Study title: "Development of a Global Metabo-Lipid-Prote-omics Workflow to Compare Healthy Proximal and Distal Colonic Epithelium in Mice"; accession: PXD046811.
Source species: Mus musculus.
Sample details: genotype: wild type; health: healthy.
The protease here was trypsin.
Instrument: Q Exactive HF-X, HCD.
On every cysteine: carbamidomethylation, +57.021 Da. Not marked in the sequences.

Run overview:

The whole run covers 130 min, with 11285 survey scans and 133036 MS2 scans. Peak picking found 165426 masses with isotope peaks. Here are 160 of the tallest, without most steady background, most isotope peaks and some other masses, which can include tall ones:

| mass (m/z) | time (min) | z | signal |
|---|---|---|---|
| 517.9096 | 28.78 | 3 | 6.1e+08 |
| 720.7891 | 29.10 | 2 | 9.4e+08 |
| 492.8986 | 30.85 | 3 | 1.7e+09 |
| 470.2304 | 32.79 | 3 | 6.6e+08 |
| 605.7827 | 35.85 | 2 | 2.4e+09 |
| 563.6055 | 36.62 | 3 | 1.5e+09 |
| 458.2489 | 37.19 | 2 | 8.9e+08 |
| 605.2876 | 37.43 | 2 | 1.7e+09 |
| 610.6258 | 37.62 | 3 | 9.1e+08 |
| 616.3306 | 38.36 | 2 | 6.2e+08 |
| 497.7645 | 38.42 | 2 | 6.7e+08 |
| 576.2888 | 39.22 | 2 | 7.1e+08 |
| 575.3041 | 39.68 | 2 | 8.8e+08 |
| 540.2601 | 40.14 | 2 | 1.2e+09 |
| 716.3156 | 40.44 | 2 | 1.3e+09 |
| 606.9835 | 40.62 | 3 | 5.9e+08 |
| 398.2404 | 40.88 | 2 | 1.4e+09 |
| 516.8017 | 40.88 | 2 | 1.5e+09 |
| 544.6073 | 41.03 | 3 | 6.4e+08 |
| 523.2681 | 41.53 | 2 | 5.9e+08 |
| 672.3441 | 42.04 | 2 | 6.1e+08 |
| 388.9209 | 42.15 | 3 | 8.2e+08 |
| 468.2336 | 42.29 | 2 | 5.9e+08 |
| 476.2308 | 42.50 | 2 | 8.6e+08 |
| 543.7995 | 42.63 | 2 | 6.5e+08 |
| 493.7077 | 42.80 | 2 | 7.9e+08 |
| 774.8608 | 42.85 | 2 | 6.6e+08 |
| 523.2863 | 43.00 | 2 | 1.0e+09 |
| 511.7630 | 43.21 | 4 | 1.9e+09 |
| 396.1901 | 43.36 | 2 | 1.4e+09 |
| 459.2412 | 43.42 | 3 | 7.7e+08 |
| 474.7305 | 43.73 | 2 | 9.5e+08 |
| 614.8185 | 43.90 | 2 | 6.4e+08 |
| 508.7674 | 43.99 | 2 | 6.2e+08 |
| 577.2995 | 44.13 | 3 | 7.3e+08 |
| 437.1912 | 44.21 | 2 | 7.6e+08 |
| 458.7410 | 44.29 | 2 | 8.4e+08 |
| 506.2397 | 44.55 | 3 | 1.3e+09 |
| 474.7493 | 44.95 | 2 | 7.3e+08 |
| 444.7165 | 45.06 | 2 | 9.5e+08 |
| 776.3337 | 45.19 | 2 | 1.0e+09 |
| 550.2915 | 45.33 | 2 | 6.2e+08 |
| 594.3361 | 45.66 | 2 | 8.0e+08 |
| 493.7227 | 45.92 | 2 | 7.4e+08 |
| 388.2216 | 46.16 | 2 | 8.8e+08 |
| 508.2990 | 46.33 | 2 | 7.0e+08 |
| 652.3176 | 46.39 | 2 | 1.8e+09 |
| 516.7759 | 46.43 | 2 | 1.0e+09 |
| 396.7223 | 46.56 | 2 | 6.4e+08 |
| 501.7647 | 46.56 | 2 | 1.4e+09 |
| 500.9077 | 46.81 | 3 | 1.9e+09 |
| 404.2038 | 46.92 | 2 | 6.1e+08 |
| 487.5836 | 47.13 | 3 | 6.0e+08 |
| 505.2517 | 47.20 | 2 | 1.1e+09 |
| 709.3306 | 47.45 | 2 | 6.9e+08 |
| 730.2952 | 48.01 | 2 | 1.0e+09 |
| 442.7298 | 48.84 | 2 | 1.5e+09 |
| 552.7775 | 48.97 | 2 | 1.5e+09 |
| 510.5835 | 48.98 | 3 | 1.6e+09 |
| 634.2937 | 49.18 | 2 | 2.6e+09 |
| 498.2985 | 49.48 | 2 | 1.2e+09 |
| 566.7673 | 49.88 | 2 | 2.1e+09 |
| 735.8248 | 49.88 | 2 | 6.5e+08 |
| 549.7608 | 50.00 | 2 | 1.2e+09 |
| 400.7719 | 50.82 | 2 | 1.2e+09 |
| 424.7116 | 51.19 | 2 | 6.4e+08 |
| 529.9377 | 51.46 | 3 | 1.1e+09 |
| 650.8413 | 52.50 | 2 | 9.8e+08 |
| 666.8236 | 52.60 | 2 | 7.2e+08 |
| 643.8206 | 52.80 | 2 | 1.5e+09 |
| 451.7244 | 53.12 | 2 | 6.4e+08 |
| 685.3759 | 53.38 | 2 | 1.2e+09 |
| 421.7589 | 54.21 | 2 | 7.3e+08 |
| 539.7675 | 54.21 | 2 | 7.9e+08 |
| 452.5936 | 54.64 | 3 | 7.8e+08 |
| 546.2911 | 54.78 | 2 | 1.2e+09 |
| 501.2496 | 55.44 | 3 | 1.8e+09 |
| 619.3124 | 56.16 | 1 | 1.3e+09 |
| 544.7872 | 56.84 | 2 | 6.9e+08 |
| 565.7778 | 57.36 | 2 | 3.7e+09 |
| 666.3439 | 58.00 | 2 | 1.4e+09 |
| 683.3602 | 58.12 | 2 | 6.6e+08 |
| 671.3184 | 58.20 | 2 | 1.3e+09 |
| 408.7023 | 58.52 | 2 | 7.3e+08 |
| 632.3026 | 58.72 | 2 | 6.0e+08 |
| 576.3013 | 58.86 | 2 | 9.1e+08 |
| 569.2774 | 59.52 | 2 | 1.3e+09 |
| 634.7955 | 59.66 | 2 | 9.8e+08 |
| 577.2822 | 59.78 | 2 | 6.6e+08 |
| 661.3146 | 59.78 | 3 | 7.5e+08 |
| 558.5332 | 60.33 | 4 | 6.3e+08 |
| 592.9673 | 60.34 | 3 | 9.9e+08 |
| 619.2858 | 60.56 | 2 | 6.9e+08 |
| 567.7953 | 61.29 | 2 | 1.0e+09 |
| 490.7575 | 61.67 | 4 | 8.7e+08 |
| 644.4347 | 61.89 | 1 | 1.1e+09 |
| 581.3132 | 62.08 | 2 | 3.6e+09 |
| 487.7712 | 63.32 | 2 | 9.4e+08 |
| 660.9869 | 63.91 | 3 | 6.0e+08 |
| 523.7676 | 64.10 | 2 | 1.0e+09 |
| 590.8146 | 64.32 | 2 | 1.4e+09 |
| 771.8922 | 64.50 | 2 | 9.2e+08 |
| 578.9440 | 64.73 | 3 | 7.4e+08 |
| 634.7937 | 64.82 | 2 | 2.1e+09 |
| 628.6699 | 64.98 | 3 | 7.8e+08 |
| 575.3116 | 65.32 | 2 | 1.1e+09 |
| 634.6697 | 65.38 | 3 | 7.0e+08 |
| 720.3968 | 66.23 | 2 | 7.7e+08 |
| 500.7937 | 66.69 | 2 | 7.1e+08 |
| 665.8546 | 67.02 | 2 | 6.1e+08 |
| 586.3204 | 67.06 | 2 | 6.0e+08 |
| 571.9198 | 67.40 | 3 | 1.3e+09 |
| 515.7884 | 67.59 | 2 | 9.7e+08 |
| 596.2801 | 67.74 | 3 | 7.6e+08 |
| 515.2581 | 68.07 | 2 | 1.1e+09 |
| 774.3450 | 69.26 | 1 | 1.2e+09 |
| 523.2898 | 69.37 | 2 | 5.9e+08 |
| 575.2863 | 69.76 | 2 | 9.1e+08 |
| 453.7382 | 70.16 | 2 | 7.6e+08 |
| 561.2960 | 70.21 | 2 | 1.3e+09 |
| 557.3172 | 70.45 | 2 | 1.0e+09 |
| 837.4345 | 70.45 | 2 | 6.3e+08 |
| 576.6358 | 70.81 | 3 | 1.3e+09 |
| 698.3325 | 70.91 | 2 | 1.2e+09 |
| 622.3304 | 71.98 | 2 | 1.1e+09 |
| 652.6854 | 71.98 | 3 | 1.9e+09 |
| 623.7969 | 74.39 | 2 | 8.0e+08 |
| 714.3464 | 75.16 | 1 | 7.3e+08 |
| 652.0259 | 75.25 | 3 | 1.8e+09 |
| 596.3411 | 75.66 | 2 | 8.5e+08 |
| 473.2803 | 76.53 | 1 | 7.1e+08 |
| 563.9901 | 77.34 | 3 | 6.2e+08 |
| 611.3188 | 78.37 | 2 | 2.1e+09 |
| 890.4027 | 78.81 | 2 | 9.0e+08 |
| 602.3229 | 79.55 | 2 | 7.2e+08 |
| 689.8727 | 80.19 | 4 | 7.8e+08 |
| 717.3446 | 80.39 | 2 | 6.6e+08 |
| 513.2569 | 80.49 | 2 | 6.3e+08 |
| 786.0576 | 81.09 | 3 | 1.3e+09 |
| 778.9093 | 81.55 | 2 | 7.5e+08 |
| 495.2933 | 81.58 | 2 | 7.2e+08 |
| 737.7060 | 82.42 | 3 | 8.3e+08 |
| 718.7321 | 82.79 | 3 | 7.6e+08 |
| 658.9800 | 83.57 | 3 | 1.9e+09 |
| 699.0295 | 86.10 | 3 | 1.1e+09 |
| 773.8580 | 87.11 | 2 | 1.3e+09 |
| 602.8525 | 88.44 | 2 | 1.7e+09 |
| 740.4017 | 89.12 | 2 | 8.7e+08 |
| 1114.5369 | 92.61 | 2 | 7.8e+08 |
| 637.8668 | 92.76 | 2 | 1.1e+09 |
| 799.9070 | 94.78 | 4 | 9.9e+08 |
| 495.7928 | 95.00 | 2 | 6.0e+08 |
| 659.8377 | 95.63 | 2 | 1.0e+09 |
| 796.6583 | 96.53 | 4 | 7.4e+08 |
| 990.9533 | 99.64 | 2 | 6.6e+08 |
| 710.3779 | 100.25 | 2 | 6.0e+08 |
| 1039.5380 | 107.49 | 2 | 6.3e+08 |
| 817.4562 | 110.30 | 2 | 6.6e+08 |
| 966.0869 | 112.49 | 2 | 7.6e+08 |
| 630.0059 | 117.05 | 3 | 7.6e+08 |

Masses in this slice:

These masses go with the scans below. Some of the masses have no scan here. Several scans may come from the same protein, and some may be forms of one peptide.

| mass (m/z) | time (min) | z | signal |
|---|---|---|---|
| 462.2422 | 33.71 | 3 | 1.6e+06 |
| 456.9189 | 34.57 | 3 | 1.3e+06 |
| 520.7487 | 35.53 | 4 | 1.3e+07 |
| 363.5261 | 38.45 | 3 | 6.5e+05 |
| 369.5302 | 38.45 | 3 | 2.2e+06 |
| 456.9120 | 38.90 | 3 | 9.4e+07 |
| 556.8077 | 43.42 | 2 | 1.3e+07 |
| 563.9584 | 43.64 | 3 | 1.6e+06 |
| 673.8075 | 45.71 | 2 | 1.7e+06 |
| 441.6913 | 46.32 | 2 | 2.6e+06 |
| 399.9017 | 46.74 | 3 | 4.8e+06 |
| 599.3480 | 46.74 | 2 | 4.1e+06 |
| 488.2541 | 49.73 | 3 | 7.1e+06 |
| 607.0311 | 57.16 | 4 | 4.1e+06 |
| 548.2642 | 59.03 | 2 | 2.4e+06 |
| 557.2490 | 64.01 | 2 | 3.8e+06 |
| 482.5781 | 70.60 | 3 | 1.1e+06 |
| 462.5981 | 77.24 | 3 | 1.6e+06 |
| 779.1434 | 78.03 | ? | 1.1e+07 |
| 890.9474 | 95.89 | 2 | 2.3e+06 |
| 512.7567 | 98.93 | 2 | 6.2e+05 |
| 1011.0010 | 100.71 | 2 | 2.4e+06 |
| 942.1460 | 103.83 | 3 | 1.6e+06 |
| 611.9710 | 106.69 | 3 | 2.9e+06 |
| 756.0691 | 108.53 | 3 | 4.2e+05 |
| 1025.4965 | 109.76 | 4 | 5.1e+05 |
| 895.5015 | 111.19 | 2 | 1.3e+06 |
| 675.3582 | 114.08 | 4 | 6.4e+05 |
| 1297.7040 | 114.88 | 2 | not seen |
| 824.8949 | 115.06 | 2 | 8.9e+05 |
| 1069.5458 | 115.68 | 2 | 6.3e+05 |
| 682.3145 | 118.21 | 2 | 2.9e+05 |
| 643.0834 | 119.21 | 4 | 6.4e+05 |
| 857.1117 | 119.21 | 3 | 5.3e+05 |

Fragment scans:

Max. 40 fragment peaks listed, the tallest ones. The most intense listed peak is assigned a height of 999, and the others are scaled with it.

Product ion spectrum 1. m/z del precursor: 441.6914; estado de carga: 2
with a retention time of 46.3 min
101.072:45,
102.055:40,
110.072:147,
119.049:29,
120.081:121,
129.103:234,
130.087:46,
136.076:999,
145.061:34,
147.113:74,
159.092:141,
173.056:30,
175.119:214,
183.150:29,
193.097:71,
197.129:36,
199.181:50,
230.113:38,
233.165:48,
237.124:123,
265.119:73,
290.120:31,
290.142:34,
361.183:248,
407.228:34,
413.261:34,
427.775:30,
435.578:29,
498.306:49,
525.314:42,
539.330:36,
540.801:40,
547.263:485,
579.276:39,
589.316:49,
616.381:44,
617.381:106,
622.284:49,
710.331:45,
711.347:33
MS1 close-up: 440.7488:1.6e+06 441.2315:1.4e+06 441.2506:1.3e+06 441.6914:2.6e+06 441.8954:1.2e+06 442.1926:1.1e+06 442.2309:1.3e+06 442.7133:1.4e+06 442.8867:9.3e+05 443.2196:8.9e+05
Fragment ions:
175.119	y1 +R
361.183	y3 +AD
547.263	y4 +W
710.331	y5 +Y
173.056	b2 +DG
145.061	a2
136.076	Y immonium
159.092	W immonium
Assignment: DGYWADR (very strong, 99%)

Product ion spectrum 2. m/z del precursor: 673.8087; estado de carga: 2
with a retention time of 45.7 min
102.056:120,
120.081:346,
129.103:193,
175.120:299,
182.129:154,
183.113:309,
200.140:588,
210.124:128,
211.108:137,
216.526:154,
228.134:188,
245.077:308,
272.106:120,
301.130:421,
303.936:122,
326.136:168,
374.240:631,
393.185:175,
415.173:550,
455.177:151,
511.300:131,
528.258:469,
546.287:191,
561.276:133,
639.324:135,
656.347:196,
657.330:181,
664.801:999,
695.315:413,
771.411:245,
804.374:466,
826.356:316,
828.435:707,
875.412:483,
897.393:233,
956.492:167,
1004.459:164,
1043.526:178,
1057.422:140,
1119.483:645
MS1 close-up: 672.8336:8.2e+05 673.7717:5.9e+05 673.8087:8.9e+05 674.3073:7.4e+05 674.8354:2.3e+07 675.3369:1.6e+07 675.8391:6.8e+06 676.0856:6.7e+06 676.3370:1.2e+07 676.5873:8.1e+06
Fragment ions:
175.120	y1 +R
546.287	y4 +EIE
804.374	y6 +EE
875.412	y7 +A
1004.459	y8 +E
1119.483	y9 +D
228.134	b2 +QV
210.124	b2-H2O
211.108	b2-NH3
326.136	b3-NH3
455.177	b4-NH3
200.140	a2
664.801	parent-H2O++
245.077	int(DE)
102.056	E immonium
Assignment: QVDEAEEEIER (very strong, 99%)
Likely also present: MSACAMGSSTMGR (2+, m/z 673.77): y7 695.315, y8 826.356, y9 897.393, y10 1057.422

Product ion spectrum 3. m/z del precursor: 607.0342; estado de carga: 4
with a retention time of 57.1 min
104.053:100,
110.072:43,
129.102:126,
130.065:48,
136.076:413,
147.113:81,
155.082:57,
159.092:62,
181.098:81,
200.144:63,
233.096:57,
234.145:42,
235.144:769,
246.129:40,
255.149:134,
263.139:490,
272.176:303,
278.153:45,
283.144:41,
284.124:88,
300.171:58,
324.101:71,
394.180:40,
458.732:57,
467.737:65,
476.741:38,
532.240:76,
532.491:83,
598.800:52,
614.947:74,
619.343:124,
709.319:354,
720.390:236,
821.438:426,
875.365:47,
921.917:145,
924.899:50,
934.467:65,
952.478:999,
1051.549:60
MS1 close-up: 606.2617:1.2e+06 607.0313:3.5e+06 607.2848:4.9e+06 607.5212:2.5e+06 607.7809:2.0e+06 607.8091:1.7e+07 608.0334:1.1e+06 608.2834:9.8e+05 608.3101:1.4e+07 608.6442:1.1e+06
Fragment ions:
147.113	y1 +K
278.153	y2 +M
921.917	y15++
614.947	y15+++
709.319	y18+++ +PGE
532.240	y18++++
300.171	b2 +WL
129.102	y1-H2O
272.176	a2
284.124	int(PGE)
104.053	M immonium
110.072	H immonium
159.092	W immonium
532.491	y18++++ isotope
Assignment: WLPGEPSHENNRQEDCVVMK (weak, 60%) / other (weak, 40%)
Likely also present: YVMTTTTLER (2+, m/z 607.81): b2 263.139, b3 394.180, y5 619.343, y6 720.390, y7 821.438, y8 952.478, y9 1051.549

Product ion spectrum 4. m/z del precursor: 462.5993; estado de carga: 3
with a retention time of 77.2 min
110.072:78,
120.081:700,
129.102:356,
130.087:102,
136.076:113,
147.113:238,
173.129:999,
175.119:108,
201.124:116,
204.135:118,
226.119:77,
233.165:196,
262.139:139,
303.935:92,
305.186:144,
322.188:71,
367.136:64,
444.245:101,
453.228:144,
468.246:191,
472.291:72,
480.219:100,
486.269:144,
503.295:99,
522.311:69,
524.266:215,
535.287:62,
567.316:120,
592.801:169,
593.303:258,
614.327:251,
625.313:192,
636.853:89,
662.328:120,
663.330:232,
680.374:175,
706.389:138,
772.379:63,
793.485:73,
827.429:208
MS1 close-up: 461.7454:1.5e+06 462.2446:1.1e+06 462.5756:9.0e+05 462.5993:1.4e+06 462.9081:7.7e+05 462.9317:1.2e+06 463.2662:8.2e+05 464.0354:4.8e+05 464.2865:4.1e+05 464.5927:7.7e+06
Fragment ions:
147.113	y1 +K
204.135	y2 +G
305.186	y3 +T
468.246	y4 +Y
567.316	y5 +V
793.485	y7 +LL
522.311	y9++ +HL
636.853	y11++ +ND
480.219	b4
593.303	b5 +L
706.389	b6 +L
129.102	y1-H2O
130.087	y1-NH3
367.136	int(NDH)
110.072	H immonium
136.076	Y immonium
Assignment: INDHLLLVYTGK (very strong, 99%)
Likely also present: RISEQFTAMFR (3+, m/z 462.57): y1 175.119, y2 322.188, y3 453.228, b4 486.269, y4 524.266, b5 614.327, y5 625.313, y6 772.379

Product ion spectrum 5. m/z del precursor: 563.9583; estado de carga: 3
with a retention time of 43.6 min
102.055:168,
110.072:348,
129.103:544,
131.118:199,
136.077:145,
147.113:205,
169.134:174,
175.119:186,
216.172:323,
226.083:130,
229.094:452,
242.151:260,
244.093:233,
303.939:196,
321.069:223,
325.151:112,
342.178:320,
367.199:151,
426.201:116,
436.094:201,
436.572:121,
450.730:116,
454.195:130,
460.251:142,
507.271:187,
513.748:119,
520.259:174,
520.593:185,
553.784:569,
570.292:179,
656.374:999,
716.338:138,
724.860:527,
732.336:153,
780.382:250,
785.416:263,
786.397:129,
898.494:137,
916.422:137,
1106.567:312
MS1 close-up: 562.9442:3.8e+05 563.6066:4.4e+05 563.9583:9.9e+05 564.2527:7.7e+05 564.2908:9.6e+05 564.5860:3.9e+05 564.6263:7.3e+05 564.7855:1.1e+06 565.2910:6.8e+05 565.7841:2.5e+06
Fragment ions:
147.113	y1 +K
367.199	y3 +GY
1106.567	y10
553.784	y10++
724.860	y13++ +ENV
242.151	b2 +IQ
129.103	y1-H2O
780.382	y14-NH3++
102.055	E immonium
136.077	Y immonium
Assignment: IQENVPVGTRNDGYK (strong, 90%)
Likely also present: NNLEPVPSTR (2+, m/z 563.80): y1 175.119, b2 229.094, b3 342.178, y4 460.251, y6 656.374, y7 785.416

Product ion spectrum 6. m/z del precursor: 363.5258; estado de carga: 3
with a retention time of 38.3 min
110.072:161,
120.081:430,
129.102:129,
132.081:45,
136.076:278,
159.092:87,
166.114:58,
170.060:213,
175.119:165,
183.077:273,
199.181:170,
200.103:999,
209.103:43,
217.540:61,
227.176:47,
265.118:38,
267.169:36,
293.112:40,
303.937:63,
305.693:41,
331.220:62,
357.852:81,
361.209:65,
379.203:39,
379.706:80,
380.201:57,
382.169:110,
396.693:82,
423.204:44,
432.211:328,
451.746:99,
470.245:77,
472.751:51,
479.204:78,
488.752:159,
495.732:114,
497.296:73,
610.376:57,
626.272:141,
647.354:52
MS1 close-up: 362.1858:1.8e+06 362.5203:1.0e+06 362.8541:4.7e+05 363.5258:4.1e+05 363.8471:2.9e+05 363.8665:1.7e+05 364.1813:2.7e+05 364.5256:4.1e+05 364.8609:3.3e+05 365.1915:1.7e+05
Fragment ions:
175.119	y1 +R
497.296	y4 +GHK
610.376	y5 +L
305.693	y5++
451.746	y7++ +YE
361.209	y6-H2O++
357.852	parent-NH3+++
110.072	H immonium
136.076	Y immonium
159.092	W immonium
Assignment: WYELGHKR (very strong, 99%)

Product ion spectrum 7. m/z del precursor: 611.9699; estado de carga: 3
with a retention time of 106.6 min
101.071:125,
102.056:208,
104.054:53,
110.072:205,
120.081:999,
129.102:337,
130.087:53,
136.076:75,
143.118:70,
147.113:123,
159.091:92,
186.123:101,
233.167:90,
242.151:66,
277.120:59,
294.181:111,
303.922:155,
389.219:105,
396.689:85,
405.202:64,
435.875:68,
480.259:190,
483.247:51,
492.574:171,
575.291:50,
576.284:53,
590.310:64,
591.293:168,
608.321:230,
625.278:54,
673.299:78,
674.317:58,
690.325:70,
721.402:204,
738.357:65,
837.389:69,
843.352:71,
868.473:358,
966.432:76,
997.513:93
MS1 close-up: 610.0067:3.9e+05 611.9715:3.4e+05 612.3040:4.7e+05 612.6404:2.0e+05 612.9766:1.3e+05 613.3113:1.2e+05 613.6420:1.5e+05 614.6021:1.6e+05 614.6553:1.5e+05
Fragment ions:
147.113	y1 +K
294.181	y2 +F
480.259	y3 +W
608.321	y4 +Q
721.402	y5 +I
868.473	y6 +F
997.513	y7 +E
186.123	b2 +GK
576.284	b5 +FQD
690.325	b6 +N
837.389	b7 +F
966.432	b8 +E
129.102	y1-H2O
130.087	y1-NH3
590.310	y4-H2O
591.293	y4-NH3
673.299	b6-NH3
242.151	int(IQ)
277.120	int(FE)
389.219	int(FIQ)
101.071	Q immonium
102.056	E immonium
120.081	F immonium
159.091	W immonium
Assignment: GKFQDNFEFIQWFK (very strong, 99%)

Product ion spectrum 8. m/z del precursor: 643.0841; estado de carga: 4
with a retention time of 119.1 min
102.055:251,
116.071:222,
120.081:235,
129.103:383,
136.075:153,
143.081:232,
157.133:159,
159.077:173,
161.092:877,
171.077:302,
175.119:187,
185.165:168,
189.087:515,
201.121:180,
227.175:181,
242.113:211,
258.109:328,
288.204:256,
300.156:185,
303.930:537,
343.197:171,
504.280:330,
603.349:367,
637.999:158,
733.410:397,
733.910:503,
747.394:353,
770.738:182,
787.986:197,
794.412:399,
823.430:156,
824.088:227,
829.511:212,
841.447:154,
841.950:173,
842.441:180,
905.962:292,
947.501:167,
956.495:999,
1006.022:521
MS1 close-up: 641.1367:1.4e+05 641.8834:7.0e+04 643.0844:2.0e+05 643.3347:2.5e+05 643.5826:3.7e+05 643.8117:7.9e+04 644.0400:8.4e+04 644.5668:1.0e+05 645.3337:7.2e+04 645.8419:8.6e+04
Fragment ions:
175.119	y1 +R
288.204	y2 +L
504.280	y4 +SE
603.349	y5 +V
829.511	y7 +LI
733.410	y12++
841.447	y14++ +TD
905.962	y15++ +E
956.495	y16++ +T
637.999	y16+++
1006.022	y17++ +V
770.738	y20+++ +ADL
794.412	y21+++ +A
823.430	y22+++ +S
189.087	b2 +TS
947.501	y16-H2O++
171.077	b2-H2O
242.113	b3-H2O
161.092	a2
143.081	int(AA)
159.077	int(SA)
227.175	int(LI)
258.109	int(AAD)
300.156	int(ADL)
102.055	E immonium
733.910	y12++ isotope
841.950	y14++ isotope
Assignment: TSAADLVTETDHRVEDLIVSELR (very strong, 99%)

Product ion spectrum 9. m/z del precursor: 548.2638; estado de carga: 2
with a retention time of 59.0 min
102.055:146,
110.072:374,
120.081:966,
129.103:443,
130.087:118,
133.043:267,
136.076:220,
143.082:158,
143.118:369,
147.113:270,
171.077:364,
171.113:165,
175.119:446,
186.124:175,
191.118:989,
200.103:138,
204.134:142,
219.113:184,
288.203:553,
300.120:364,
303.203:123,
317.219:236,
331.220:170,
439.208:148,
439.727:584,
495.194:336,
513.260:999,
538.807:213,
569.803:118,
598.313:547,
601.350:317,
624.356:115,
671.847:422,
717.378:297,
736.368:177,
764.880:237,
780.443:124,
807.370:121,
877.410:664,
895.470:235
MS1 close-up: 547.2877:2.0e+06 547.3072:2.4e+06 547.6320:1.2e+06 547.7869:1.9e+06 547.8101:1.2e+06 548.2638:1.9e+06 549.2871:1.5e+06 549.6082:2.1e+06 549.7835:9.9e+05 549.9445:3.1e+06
Fragment ions:
147.113	y1 +K
317.219	y3 +GL
717.378	y7
877.410	y8 +C
439.208	y8++
219.113	b2 +AF
129.103	y1-H2O
130.087	y1-NH3
191.118	a2
120.081	F immonium
133.043	C(cam) immonium
Assignment: AFCDDAVGLK (strong, 90%)

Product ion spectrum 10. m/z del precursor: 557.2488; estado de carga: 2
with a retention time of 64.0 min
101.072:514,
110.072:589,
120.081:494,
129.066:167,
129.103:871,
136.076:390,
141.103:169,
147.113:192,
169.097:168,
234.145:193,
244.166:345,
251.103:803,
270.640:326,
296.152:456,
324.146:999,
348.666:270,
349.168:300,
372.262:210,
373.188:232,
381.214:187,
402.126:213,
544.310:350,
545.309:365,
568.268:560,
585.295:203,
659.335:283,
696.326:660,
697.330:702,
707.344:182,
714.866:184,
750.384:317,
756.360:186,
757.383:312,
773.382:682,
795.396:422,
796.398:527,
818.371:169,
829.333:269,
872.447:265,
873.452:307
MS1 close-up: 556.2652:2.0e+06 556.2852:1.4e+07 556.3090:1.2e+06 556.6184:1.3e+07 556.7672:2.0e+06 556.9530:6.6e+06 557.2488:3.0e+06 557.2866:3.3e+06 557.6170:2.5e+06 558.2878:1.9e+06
Fragment ions:
147.113	y1 +K
234.145	y2 +S
381.214	y3 +F
707.344	y5 +YY
129.103	y1-H2O
818.371	y6-NH3
251.103	a2
101.072	Q immonium
120.081	F immonium
136.076	Y immonium
Assignment: DYQYYFSK (very strong, 99%)
Likely also present: HWPFQVVNDGDKPK (3+, m/z 556.28): y2 244.166, b2 324.146, y3 372.262, y5 544.310, b4 568.268, y6 659.335, b5 696.326, y7 773.382, b6 795.396, y8 872.447

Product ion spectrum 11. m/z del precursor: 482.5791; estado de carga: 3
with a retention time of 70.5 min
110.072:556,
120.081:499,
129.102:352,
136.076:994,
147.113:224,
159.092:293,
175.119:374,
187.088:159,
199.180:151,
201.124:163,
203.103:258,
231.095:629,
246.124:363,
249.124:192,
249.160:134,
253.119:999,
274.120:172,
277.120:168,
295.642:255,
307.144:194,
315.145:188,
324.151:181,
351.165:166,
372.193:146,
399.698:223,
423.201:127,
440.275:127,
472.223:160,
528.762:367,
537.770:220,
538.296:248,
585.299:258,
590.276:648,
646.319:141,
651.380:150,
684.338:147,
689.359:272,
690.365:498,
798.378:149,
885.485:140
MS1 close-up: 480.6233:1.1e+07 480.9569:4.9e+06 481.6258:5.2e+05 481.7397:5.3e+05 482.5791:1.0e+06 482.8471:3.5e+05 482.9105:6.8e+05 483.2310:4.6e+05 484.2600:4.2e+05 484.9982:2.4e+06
Fragment ions:
175.119	y1 +R
440.275	y3 +HK
684.338	y5 +ED
798.378	y6 +N
399.698	y6++
537.770	y8++ +IY
372.193	b3 +(-17.03)-QFL
472.223	y7-H2O++
528.762	y8-H2O++
585.299	y9-H2O++
110.072	H immonium
120.081	F immonium
136.076	Y immonium
Assignment: (-17.03)-QFLIYNEDHKR (very strong, 99%)

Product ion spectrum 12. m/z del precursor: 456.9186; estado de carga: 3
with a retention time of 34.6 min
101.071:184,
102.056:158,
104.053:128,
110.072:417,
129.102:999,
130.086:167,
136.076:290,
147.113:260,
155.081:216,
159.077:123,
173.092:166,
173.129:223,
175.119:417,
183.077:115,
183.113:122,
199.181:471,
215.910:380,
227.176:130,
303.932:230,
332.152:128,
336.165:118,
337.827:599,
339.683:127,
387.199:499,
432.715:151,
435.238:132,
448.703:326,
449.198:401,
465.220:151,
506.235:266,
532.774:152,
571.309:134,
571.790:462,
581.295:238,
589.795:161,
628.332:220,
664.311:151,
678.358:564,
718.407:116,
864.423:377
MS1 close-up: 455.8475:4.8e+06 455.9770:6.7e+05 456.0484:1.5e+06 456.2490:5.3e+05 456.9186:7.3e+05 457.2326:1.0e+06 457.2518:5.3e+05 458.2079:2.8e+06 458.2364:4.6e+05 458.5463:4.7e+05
Fragment ions:
175.119	y1 +R
387.199	y3 +PD
678.358	y6 +PPP
339.683	y6++
571.790	y10++
628.332	y11++ +L
227.176	b2 +LL
199.181	a2
465.220	int(AQQH)
101.071	Q immonium
110.072	H immonium
Assignment: LLAQQHPPPPDR (very strong, 99%)

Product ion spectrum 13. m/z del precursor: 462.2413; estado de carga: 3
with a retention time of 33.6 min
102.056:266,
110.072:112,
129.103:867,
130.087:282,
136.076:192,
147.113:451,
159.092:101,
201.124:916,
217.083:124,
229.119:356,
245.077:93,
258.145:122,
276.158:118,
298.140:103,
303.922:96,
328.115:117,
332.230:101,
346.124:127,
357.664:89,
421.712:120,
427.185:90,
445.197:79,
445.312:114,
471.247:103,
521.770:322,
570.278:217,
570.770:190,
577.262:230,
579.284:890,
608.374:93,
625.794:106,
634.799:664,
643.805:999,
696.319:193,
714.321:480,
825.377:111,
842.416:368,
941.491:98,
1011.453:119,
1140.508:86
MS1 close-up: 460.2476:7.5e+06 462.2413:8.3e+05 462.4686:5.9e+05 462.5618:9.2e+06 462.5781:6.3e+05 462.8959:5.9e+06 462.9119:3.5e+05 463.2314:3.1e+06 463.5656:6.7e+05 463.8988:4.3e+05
Fragment ions:
147.113	y1 +K
332.230	y3 +GK
445.312	y4 +L
608.374	y5 +Y
577.262	b5
129.103	y1-H2O
130.087	y1-NH3
102.056	E immonium
136.076	Y immonium
Assignment: M(+15.99)KETAEAYLGKK (strong, 90%)

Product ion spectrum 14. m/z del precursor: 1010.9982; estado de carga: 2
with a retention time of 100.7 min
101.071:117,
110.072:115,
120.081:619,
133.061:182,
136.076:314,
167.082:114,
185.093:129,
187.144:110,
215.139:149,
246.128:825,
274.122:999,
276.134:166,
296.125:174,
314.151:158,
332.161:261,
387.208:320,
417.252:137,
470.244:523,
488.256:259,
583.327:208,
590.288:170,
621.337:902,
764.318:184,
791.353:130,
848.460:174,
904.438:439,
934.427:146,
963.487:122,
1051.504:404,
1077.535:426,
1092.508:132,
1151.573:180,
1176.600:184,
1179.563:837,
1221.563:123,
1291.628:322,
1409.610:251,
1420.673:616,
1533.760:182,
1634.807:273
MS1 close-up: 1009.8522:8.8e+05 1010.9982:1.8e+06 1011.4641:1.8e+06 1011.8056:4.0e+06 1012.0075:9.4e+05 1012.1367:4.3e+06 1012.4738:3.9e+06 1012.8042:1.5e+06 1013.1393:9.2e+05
Fragment ions:
621.337	y5
848.460	y7 +NL
963.487	y8 +D
1077.535	y9 +N
1176.600	y10 +V
1291.628	y11 +D
1420.673	y12 +E
1533.760	y13 +I
1634.807	y14 +T
274.122	b2 +CI
387.208	b3 +I
488.256	b4 +T
470.244	b4-H2O
583.327	b5-H2O
246.128	a2
187.144	int(IT-CO)
215.139	int(IT)
120.081	F immonium
Assignment: CIITIEDVNDNLPTFTR (strong, 90%)

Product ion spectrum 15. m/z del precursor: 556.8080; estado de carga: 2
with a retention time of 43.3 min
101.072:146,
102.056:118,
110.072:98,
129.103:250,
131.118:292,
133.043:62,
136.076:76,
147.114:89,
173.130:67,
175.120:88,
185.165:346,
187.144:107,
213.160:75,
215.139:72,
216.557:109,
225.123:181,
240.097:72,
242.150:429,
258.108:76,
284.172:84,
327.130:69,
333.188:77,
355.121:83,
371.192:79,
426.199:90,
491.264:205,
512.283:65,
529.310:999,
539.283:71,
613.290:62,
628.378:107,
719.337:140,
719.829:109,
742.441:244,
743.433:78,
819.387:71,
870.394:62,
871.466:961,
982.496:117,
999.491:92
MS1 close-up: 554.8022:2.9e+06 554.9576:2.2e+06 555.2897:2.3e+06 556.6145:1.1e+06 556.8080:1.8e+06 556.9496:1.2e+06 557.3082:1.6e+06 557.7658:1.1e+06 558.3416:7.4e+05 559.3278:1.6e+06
Fragment ions:
175.120	y1 +R
333.188	y3 +GT
529.310	y5 +PV
628.378	y6 +V
871.466	y8 +EN
242.150	b2 +IQ
371.192	b3 +E
512.283	y5-NH3
982.496	y9-NH3
491.264	y9-H2O++
225.123	b2-NH3
240.097	int(QE-H2O)
258.108	int(QE)
101.072	Q immonium
102.056	E immonium
Assignment: IQENVPVGTR (very strong, 99%)

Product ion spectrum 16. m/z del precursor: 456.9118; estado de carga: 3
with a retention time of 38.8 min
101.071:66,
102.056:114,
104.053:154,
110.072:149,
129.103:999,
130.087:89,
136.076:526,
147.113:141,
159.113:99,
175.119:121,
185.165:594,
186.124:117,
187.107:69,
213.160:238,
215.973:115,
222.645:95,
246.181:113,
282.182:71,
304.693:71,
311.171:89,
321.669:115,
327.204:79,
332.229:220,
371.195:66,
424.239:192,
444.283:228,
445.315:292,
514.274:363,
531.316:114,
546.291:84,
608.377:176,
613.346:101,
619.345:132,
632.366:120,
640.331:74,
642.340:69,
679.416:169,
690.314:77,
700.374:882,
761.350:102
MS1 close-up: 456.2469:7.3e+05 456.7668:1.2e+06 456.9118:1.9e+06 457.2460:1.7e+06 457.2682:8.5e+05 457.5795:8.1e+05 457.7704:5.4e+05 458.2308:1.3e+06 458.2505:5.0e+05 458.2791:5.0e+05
Against scan 13, this peptide measures about 15.99 Da lighter. Recurring here: that scan's y1, y3, y4 and y5.
Fragment ions:
147.113	y1 +K
332.229	y3 +GK
445.315	y4 +L
608.377	y5 +Y
304.693	y5++
679.416	y6 +A
619.345	y11++
690.314	b6
761.350	b7 +A
129.103	y1-H2O
130.087	y1-NH3
546.291	y10-H2O++
102.056	E immonium
104.053	M immonium
136.076	Y immonium
Assignment: MKETAEAYLGKK (very strong, 99%)

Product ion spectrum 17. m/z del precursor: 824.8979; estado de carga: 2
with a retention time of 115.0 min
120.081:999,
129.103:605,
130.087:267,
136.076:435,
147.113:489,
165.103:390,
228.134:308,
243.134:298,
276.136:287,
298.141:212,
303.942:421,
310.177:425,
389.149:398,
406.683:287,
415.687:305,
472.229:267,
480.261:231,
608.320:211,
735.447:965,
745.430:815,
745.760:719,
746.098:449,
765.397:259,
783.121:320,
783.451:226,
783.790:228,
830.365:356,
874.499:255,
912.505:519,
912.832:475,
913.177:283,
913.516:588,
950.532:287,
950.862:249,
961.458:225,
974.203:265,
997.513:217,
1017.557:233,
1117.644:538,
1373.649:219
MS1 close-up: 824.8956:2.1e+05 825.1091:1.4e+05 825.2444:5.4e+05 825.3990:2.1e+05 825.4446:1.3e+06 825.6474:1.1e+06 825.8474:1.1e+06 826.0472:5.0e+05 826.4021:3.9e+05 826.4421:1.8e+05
Against scan 7, this peptide measures about 185.11 Da lighter. Shared peaks include scan 7's y1, y3, y4 and y7.
Fragment ions:
147.113	y1 +K
480.261	y3 +WF
608.320	y4 +Q
997.513	y7 +EFI
1373.649	y10 +DNF
276.136	b2 +FQ
129.103	y1-H2O
130.087	y1-NH3
120.081	F immonium
Assignment: FQDNFEFIQWFK (strong, 90%)

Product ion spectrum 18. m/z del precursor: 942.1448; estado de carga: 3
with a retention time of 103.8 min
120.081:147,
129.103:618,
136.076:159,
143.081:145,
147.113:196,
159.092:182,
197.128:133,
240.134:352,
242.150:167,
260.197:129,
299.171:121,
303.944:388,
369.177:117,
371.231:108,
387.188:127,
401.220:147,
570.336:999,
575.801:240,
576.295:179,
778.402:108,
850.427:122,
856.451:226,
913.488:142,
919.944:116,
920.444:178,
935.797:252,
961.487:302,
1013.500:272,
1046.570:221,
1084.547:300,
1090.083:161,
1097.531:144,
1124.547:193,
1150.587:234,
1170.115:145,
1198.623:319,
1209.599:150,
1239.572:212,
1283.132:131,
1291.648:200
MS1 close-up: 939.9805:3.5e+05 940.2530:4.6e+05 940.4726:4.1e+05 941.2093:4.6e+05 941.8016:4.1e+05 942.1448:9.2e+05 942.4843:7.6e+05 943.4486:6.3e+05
Fragment ions:
570.336	y6
1013.500	y11
1084.547	y12 +A
856.451	y18++
1046.570	y22++
1090.083	y23++ +S
1170.115	y24++ +C
1198.623	y25++ +G
1291.648	y27++ +GE
143.081	b2 +AA
242.150	b3 +V
299.171	b4 +G
1283.132	y27-NH3++
961.487	b21-NH3++
369.177	int(DPGV)
Assignment: AAVGEGCSGPLLATLDKVAAGAEDPGVAAR via the M+1 peak (strong, 90%)

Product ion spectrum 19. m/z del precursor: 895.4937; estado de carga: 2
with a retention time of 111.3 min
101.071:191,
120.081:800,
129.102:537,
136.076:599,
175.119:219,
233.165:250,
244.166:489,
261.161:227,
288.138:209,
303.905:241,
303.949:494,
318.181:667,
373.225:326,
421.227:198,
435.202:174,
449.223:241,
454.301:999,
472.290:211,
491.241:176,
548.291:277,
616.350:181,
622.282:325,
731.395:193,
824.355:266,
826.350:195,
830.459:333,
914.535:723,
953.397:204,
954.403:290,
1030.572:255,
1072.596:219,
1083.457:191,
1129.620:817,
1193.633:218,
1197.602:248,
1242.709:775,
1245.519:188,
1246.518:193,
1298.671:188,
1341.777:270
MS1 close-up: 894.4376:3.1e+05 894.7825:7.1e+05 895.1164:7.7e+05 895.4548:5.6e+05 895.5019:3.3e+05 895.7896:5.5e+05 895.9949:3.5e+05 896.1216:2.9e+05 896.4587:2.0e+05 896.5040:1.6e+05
Fragment ions:
244.166	y2 +PK
454.301	y4 +PL
914.535	y8
1072.596	y10 +SA
1129.620	y11 +G
1242.709	y12 +L
1341.777	y13 +V
261.161	b2 +LF
318.181	b3 +G
449.223	b4 +M
548.291	b5 +V
129.102	y1-H2O
233.165	a2
421.227	a4
288.138	int(GMV)
120.081	F immonium
136.076	Y immonium
Assignment: LFGMVLGSAPYTVPLPK (strong, 90%)
Likely also present: IKLVVTQEDVELAYQEAMMNMAR (3+, m/z 894.78): y1 175.119, y4 491.241, y5 622.282, y7 824.355, y8 953.397

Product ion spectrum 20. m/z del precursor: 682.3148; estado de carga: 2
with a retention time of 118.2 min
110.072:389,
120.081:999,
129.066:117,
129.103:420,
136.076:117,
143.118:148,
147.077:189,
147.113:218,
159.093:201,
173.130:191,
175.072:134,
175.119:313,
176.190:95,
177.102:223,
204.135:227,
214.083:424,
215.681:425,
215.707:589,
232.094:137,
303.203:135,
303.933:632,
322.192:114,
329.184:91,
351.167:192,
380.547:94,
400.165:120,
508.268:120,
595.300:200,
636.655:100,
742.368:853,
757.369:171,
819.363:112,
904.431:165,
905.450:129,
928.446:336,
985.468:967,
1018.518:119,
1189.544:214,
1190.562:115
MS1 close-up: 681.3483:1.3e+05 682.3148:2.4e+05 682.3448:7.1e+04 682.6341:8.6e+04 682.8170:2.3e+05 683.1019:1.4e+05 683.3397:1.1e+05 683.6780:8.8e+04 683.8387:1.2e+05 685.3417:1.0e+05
Fragment ions:
175.119	y1 +R
322.192	y2 +F
508.268	y3 +W
595.300	y4 +S
742.368	y5 +F
928.446	y6 +W
985.468	y7 +G
1189.544	y9 +GF
175.072	b2 +SS
232.094	b3 +G
214.083	b3-H2O
147.077	a2
120.081	F immonium
159.093	W immonium
Assignment: SSGFGWFSWFR (very strong, 99%)

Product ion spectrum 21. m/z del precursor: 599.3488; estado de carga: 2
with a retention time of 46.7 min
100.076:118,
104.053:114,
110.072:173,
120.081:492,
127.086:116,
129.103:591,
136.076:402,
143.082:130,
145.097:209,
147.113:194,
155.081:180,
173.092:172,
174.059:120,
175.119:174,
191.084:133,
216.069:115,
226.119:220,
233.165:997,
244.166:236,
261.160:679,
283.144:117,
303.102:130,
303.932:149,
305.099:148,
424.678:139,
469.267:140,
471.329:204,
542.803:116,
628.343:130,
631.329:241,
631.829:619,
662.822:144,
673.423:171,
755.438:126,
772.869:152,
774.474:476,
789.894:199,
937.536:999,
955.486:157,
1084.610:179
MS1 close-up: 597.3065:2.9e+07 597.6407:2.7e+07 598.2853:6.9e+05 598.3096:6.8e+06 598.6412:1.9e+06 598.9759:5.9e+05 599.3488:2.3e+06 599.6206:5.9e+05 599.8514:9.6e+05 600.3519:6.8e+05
Fragment ions:
147.113	y1 +K
471.329	y4 +PVK
673.423	y6 +TT
774.474	y7 +T
937.536	y8 +Y
469.267	y8++
1084.610	y9 +F
542.803	y9++
261.160	b2 +IF
129.103	y1-H2O
233.165	a2
120.081	F immonium
136.076	Y immonium
Assignment: IFYTTTPVKK (very strong, 99%)

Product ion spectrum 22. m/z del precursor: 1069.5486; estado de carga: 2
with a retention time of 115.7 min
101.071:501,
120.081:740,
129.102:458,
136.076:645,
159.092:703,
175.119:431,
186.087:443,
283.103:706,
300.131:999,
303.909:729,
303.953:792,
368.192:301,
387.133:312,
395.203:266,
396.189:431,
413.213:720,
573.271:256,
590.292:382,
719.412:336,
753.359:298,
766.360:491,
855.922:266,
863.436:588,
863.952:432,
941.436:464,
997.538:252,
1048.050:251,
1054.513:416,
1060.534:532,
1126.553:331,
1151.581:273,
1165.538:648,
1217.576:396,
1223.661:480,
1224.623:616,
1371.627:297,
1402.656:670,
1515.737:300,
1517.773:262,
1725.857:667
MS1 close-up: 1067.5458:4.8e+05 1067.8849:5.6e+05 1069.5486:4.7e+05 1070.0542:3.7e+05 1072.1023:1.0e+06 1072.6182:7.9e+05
Fragment ions:
590.292	y4
753.359	y5 +Y
941.436	y7 +TS
1054.513	y8 +L
1217.576	y9 +Y
1402.656	y11 +GQ
1515.737	y12 +L
1725.857	y14 +PL
863.436	y14++
186.087	b2 +QG
300.131	b3 +N
413.213	b4 +L
129.102	y1-H2O
573.271	y4-NH3
283.103	b3-NH3
395.203	b4-H2O
396.189	b4-NH3
719.412	b7-NH3
101.071	a1
1060.534	parent-H2O++
136.076	Y immonium
159.092	W immonium
Assignment: QGNLPLLGQYLTSYWEQK (very strong, 99%)

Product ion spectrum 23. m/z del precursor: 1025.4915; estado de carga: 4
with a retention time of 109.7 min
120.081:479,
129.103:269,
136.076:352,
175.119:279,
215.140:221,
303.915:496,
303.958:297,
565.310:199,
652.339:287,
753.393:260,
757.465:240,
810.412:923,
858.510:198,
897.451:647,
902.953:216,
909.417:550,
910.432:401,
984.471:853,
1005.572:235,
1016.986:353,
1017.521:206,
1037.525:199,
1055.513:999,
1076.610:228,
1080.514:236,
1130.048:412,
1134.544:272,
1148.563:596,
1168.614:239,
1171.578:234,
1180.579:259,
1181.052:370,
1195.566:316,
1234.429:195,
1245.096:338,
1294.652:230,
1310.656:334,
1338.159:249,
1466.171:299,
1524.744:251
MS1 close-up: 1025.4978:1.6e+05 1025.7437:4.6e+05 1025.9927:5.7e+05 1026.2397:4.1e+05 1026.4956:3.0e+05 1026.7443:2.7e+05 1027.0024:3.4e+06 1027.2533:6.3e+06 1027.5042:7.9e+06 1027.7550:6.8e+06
Fragment ions:
175.119	y1 +R
565.310	y4 +YLN
652.339	y5 +S
753.393	y6 +T
810.412	y7 +G
897.451	y8 +S
984.471	y9 +S
1055.513	y10 +A
1168.614	y11 +I
909.417	b7
1134.544	b9 +PQ
1080.514	b17++
1130.048	b18++ +V
1180.579	b19++ +T
1466.171	b24++
1171.578	b19-H2O++
120.081	F immonium
136.076	Y immonium
Assignment: KGFDFQWPQPDKPMFFYVTQGQEEIASSGTSYLNR (strong, 90%)

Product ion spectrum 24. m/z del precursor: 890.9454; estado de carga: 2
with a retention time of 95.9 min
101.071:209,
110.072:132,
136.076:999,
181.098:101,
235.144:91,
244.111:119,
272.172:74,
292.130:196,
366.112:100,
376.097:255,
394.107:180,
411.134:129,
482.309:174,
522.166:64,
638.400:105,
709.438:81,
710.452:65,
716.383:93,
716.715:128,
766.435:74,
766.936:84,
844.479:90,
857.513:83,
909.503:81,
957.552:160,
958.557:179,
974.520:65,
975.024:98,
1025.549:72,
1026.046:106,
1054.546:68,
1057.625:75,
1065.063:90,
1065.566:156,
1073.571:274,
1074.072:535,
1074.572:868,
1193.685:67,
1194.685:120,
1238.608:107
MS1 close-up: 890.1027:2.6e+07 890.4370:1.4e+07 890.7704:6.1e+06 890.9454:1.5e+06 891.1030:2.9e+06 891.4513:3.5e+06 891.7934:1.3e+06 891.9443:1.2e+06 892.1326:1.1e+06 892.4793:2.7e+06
Fragment ions:
1238.608	y11
244.111	b2 +GW
Assignment: GWVTVNEDSGSITIFR (weak, 60%) / other (weak, 40%)

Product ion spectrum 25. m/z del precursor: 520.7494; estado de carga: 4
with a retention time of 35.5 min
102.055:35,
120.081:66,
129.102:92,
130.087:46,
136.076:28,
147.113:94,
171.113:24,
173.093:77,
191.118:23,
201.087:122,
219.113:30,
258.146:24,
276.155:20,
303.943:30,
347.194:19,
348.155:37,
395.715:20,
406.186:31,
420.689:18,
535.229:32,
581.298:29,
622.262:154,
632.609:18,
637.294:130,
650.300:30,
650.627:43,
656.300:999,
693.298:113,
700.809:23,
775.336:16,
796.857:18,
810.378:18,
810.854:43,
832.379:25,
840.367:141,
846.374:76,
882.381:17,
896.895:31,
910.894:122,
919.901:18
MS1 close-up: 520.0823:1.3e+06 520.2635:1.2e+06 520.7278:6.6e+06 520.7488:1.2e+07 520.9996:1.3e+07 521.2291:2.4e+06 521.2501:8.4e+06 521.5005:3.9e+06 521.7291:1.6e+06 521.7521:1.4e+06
Fragment ions: no ion series assigned
Assignment: no confident match

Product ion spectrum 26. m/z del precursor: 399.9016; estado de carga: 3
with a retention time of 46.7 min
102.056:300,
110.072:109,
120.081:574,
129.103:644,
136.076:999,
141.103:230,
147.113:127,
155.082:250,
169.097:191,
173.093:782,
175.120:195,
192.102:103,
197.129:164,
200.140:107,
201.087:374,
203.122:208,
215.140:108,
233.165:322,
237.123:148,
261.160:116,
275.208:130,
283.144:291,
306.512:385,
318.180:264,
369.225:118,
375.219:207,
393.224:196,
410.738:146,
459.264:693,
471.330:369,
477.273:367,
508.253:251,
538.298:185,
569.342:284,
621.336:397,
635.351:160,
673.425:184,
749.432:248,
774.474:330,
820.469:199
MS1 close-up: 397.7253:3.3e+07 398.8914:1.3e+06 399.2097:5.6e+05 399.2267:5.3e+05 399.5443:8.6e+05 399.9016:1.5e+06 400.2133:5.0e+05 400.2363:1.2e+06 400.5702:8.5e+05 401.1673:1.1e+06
Same neutral mass as scan 21, in a different charge state and at about the same time. Recurring here: scan 21's b2, y1, y4, y6 and y7.
Fragment ions:
147.113	y1 +K
275.208	y2 +K
471.330	y4 +PV
673.425	y6 +TT
774.474	y7 +T
261.160	b2 +IF
129.103	y1-H2O
233.165	a2
120.081	F immonium
136.076	Y immonium
Assignment: IFYTTTPVKK (very strong, 99%)

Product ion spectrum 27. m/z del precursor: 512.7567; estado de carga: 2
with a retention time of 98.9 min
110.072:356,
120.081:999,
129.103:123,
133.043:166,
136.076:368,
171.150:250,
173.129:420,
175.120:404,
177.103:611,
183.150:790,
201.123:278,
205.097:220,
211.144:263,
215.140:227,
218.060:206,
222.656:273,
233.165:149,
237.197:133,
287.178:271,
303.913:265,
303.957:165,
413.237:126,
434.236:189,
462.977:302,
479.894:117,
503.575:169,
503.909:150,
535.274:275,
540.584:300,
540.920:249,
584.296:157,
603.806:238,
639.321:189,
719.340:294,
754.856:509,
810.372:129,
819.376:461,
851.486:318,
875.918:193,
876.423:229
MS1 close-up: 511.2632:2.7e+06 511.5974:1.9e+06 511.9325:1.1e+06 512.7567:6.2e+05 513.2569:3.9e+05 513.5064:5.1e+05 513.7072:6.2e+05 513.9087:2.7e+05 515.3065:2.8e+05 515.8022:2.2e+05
Fragment ions: no ion series assigned
Assignment: not identified

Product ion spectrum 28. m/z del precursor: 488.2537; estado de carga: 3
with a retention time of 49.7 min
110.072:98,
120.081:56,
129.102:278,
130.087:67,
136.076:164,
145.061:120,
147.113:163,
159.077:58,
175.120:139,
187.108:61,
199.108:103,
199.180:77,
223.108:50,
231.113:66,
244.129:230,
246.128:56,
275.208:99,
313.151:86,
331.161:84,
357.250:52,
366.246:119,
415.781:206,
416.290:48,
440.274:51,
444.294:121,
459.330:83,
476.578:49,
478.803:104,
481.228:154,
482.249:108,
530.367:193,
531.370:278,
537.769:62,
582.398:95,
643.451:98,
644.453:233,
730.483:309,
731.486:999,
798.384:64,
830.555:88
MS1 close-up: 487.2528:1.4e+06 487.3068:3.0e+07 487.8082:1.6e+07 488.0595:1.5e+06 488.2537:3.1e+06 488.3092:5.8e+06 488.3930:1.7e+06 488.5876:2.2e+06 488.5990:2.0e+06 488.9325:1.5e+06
Relative to scan 11, the neutral mass is about 17.02 Da heavier. Recurring here: scan 11's y1, y3, y6 and y8++.
Fragment ions:
175.120	y1 +R
440.274	y3 +HK
798.384	y6 +NED
481.228	y7++ +Y
537.769	y8++ +I
482.249	parent-H2O+++
110.072	H immonium
120.081	F immonium
136.076	Y immonium
Assignment: QFLIYNEDHKR (very strong, 99%)
Likely also present: SGVSLAALKK (2+, m/z 487.31): b2 145.061, y1 147.113, b3 244.129, y2 275.208, b4 331.161, y4 459.330, y5 530.367, y6 643.451, y7 730.483

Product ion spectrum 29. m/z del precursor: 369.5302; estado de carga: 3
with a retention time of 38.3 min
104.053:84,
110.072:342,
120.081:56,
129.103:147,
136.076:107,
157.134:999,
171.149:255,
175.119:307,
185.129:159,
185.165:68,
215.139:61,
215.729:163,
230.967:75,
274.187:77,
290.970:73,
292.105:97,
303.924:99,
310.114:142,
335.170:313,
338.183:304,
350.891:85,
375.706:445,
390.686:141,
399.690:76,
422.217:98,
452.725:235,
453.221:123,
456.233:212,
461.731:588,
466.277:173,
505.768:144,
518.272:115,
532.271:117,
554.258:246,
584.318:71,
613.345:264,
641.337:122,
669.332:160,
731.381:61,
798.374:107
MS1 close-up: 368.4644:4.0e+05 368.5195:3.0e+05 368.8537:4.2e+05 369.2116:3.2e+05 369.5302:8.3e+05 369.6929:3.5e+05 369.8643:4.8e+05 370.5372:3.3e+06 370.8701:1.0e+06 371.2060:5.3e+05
Fragment ions:
175.119	y1 +R
466.277	y3 +YK
613.345	y4 +F
375.706	y5++ +H
461.731	y7++ +GD
518.272	y8++ +I
185.129	b2 +AI
452.725	y7-H2O++
453.221	y7-NH3++
157.134	a2
310.114	int(GDH)
110.072	H immonium
120.081	F immonium
136.076	Y immonium
Assignment: AIGDHFYKR (very strong, 99%)

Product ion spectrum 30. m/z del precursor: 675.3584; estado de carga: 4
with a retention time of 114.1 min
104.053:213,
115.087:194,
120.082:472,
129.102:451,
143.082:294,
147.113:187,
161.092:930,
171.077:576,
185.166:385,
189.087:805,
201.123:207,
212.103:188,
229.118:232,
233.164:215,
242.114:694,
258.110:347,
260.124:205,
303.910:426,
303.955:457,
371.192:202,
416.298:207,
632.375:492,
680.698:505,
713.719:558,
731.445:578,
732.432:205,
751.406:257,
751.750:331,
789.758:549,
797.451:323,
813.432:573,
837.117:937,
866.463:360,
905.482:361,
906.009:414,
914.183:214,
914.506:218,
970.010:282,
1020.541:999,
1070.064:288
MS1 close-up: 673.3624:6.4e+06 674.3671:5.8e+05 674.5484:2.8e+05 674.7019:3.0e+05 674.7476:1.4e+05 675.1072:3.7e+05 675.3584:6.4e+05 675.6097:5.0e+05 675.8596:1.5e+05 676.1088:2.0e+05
Fragment ions:
147.113	y1 +K
416.298	y3 +LR
632.375	y5 +SE
731.445	y6 +V
797.451	y13++
905.482	y15++ +TD
970.010	y16++ +E
1020.541	y17++ +T
680.698	y17+++
1070.064	y18++ +V
713.719	y18+++
751.406	y19+++ +L
789.758	y20+++ +D
813.432	y21+++ +A
837.117	y22+++ +A
189.087	b2 +TS
260.124	b3 +A
129.102	y1-H2O
171.077	b2-H2O
242.114	b3-H2O
161.092	a2
115.087	int(AA-CO)
143.082	int(AA)
201.123	int(VT)
229.118	int(DL)
258.110	int(AAD)
371.192	int(AADL)
Assignment: TSAADLVTETDHRVEDLIVSELRK via the M+1 peak (very strong, 99%)

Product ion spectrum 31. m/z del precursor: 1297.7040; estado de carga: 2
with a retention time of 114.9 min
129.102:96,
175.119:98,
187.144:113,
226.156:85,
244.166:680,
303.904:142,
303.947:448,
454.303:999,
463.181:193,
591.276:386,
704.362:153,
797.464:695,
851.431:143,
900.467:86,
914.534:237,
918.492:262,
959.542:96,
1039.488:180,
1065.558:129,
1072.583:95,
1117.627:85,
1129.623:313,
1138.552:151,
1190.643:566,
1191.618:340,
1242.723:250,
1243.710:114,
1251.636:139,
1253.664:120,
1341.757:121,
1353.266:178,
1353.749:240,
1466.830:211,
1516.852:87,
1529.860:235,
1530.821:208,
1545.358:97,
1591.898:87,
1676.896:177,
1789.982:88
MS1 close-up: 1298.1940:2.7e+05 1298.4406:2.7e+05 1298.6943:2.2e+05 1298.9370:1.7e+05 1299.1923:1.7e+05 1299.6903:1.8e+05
Compared with scan 19, the neutral mass is about 804.42 Da heavier. Recurring here: scan 19's y2, y4, y8, y10, y11, y12 and y13. Shifted by that mass: that scan's b2 to 1065.558 (b9 here).
Fragment ions:
244.166	y2 +PK
454.303	y4 +PL
914.534	y8
1072.583	y10 +SA
1129.623	y11 +G
1242.723	y12 +L
1341.757	y13 +V
1529.860	y15 +GM
1676.896	y16 +F
1789.982	y17 +L
959.542	y18++ +K
1190.643	y22++
918.492	b8
1065.558	b9 +F
129.102	y1-H2O
226.156	y2-H2O
900.467	b8-H2O
187.144	a2
463.181	int(PYSD)
591.276	int(PYSDK)
704.362	int(PYSDKL)
Assignment: TIPYSDKLFGMVLGSAPYTVPLPK (very strong, 99%)

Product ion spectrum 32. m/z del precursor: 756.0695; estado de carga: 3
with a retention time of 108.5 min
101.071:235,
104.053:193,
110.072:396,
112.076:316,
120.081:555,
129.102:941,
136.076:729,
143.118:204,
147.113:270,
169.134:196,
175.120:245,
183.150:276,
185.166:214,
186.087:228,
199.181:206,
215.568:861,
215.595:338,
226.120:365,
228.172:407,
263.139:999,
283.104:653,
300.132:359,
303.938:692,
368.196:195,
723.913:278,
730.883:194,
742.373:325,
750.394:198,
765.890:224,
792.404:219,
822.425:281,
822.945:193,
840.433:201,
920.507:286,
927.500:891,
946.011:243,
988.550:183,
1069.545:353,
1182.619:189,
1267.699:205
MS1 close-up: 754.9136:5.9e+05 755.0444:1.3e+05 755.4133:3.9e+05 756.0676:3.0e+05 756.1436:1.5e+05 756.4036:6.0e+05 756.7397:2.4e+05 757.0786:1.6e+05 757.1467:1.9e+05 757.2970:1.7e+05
Compared with scan 22, this peptide measures about 128.10 Da heavier. Recurring here: scan 22's b2 and b3. Shifted by that mass, divided by the ion's charge: that scan's y7 to 1069.545 (y8 here), y8 to 1182.619 (y9 here), y14++ to 927.500 (y15++ here).
Fragment ions:
147.113	y1 +K
1069.545	y8
1182.619	y9 +L
765.890	y12++ +GQY
822.425	y13++ +L
927.500	y15++ +PL
186.087	b2 +QG
300.132	b3 +N
129.102	y1-H2O
283.104	b3-NH3
101.071	a1
750.394	parent-NH3+++
136.076	Y immonium
Assignment: QGNLPLLGQYLTSYWEQKK (strong, 90%)

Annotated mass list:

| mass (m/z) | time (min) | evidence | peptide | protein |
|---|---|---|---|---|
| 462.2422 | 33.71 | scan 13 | M(+15.99)KETAEAYLGKK | Hspa5 |
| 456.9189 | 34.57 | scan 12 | LLAQQHPPPPDR | Prrc2c |
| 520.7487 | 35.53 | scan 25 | not assigned | - |
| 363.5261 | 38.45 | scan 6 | WYELGHKR | Asph |
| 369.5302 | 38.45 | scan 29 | AIGDHFYKR | Ppm1g |
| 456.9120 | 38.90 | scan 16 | MKETAEAYLGKK | Hspa5 |
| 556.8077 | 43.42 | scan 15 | IQENVPVGTR | Dsc2 |
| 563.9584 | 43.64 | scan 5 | IQENVPVGTRNDGYK | Dsc2 |
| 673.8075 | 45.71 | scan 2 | QVDEAEEEIER | Cgn |
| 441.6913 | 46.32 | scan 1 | DGYWADR | Mrc1 |
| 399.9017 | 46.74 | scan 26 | IFYTTTPVKK | Lactb2 |
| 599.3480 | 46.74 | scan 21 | IFYTTTPVKK | Lactb2 |
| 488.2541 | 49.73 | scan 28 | QFLIYNEDHKR | Mrc1 |
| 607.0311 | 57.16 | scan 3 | WLPGEPSHENNRQEDCVVMK (uncertain) | Mrc1, if the peptide is right |
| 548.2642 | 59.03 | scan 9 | AFCDDAVGLK | Rap1gap2 |
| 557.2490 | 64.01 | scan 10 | DYQYYFSK | Mrc1 |
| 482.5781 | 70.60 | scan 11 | (-17.03)-QFLIYNEDHKR | Mrc1 |
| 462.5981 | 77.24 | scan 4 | INDHLLLVYTGK | Fcsk |
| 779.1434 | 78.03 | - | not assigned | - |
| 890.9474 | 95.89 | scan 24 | GWVTVNEDSGSITIFR (uncertain) | Dsc2, if the peptide is right |
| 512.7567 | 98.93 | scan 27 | not assigned | - |
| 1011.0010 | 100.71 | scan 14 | CIITIEDVNDNLPTFTR | Dsc2 |
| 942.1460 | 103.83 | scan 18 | AAVGEGCSGPLLATLDKVAAGAEDPGVAAR via the M+1 peak | Fcsk |
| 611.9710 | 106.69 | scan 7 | GKFQDNFEFIQWFK | Mapre3 |
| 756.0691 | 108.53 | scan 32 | QGNLPLLGQYLTSYWEQKK | Fcsk |
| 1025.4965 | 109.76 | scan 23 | KGFDFQWPQPDKPMFFYVTQGQEEIASSGTSYLNR | Upf1 |
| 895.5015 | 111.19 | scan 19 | LFGMVLGSAPYTVPLPK | Immt |
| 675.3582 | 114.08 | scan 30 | TSAADLVTETDHRVEDLIVSELRK via the M+1 peak | Impa2 |
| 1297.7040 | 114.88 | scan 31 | TIPYSDKLFGMVLGSAPYTVPLPK | Immt |
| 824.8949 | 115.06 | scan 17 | FQDNFEFIQWFK | Mapre3 |
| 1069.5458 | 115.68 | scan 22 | QGNLPLLGQYLTSYWEQK | Fcsk |
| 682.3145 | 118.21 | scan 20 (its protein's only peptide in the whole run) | SSGFGWFSWFR | Sec16b (rests on one peptide) |
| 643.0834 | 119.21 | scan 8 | TSAADLVTETDHRVEDLIVSELR | Impa2 |
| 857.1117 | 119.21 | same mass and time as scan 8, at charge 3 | TSAADLVTETDHRVEDLIVSELR | Impa2 |

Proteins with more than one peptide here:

- Scans 1, 10, 11 and 28: 3 peptides of Macrophage mannose receptor 1 (Mrc1, Q61830). These scans cover residues 24-34, 470-476 and 809-816 of its 1456 residues. Scan 3 may belong here too.
- Scans 4, 18, 22 and 32: 4 peptides of L-fucose kinase (Fcsk, Q7TMC8). These scans cover residues 576-605, 923-934 and 976-994 of its 1090 residues.
- Scans 5, 14 and 15: 3 peptides of Desmocollin-2 (Dsc2, P55292). These scans cover residues 341-357 and 480-494 of its 902 residues. Scan 24 may belong here too.
- Scans 7 and 17: 2 peptides of Microtubule-associated protein RP/EB family member 3 (Mapre3, Q6PER3). These scans cover residues 99-112 of its 281 residues.
- Scans 8 and 30: 2 peptides of Inositol monophosphatase 2 (Impa2, Q91UZ5). These scans cover residues 50-73 of its 290 residues.
- Scans 19 and 31: 2 peptides of MICOS complex subunit Mic60 (Immt, Q8CAQ8). These scans cover residues 78-101 of its 757 residues.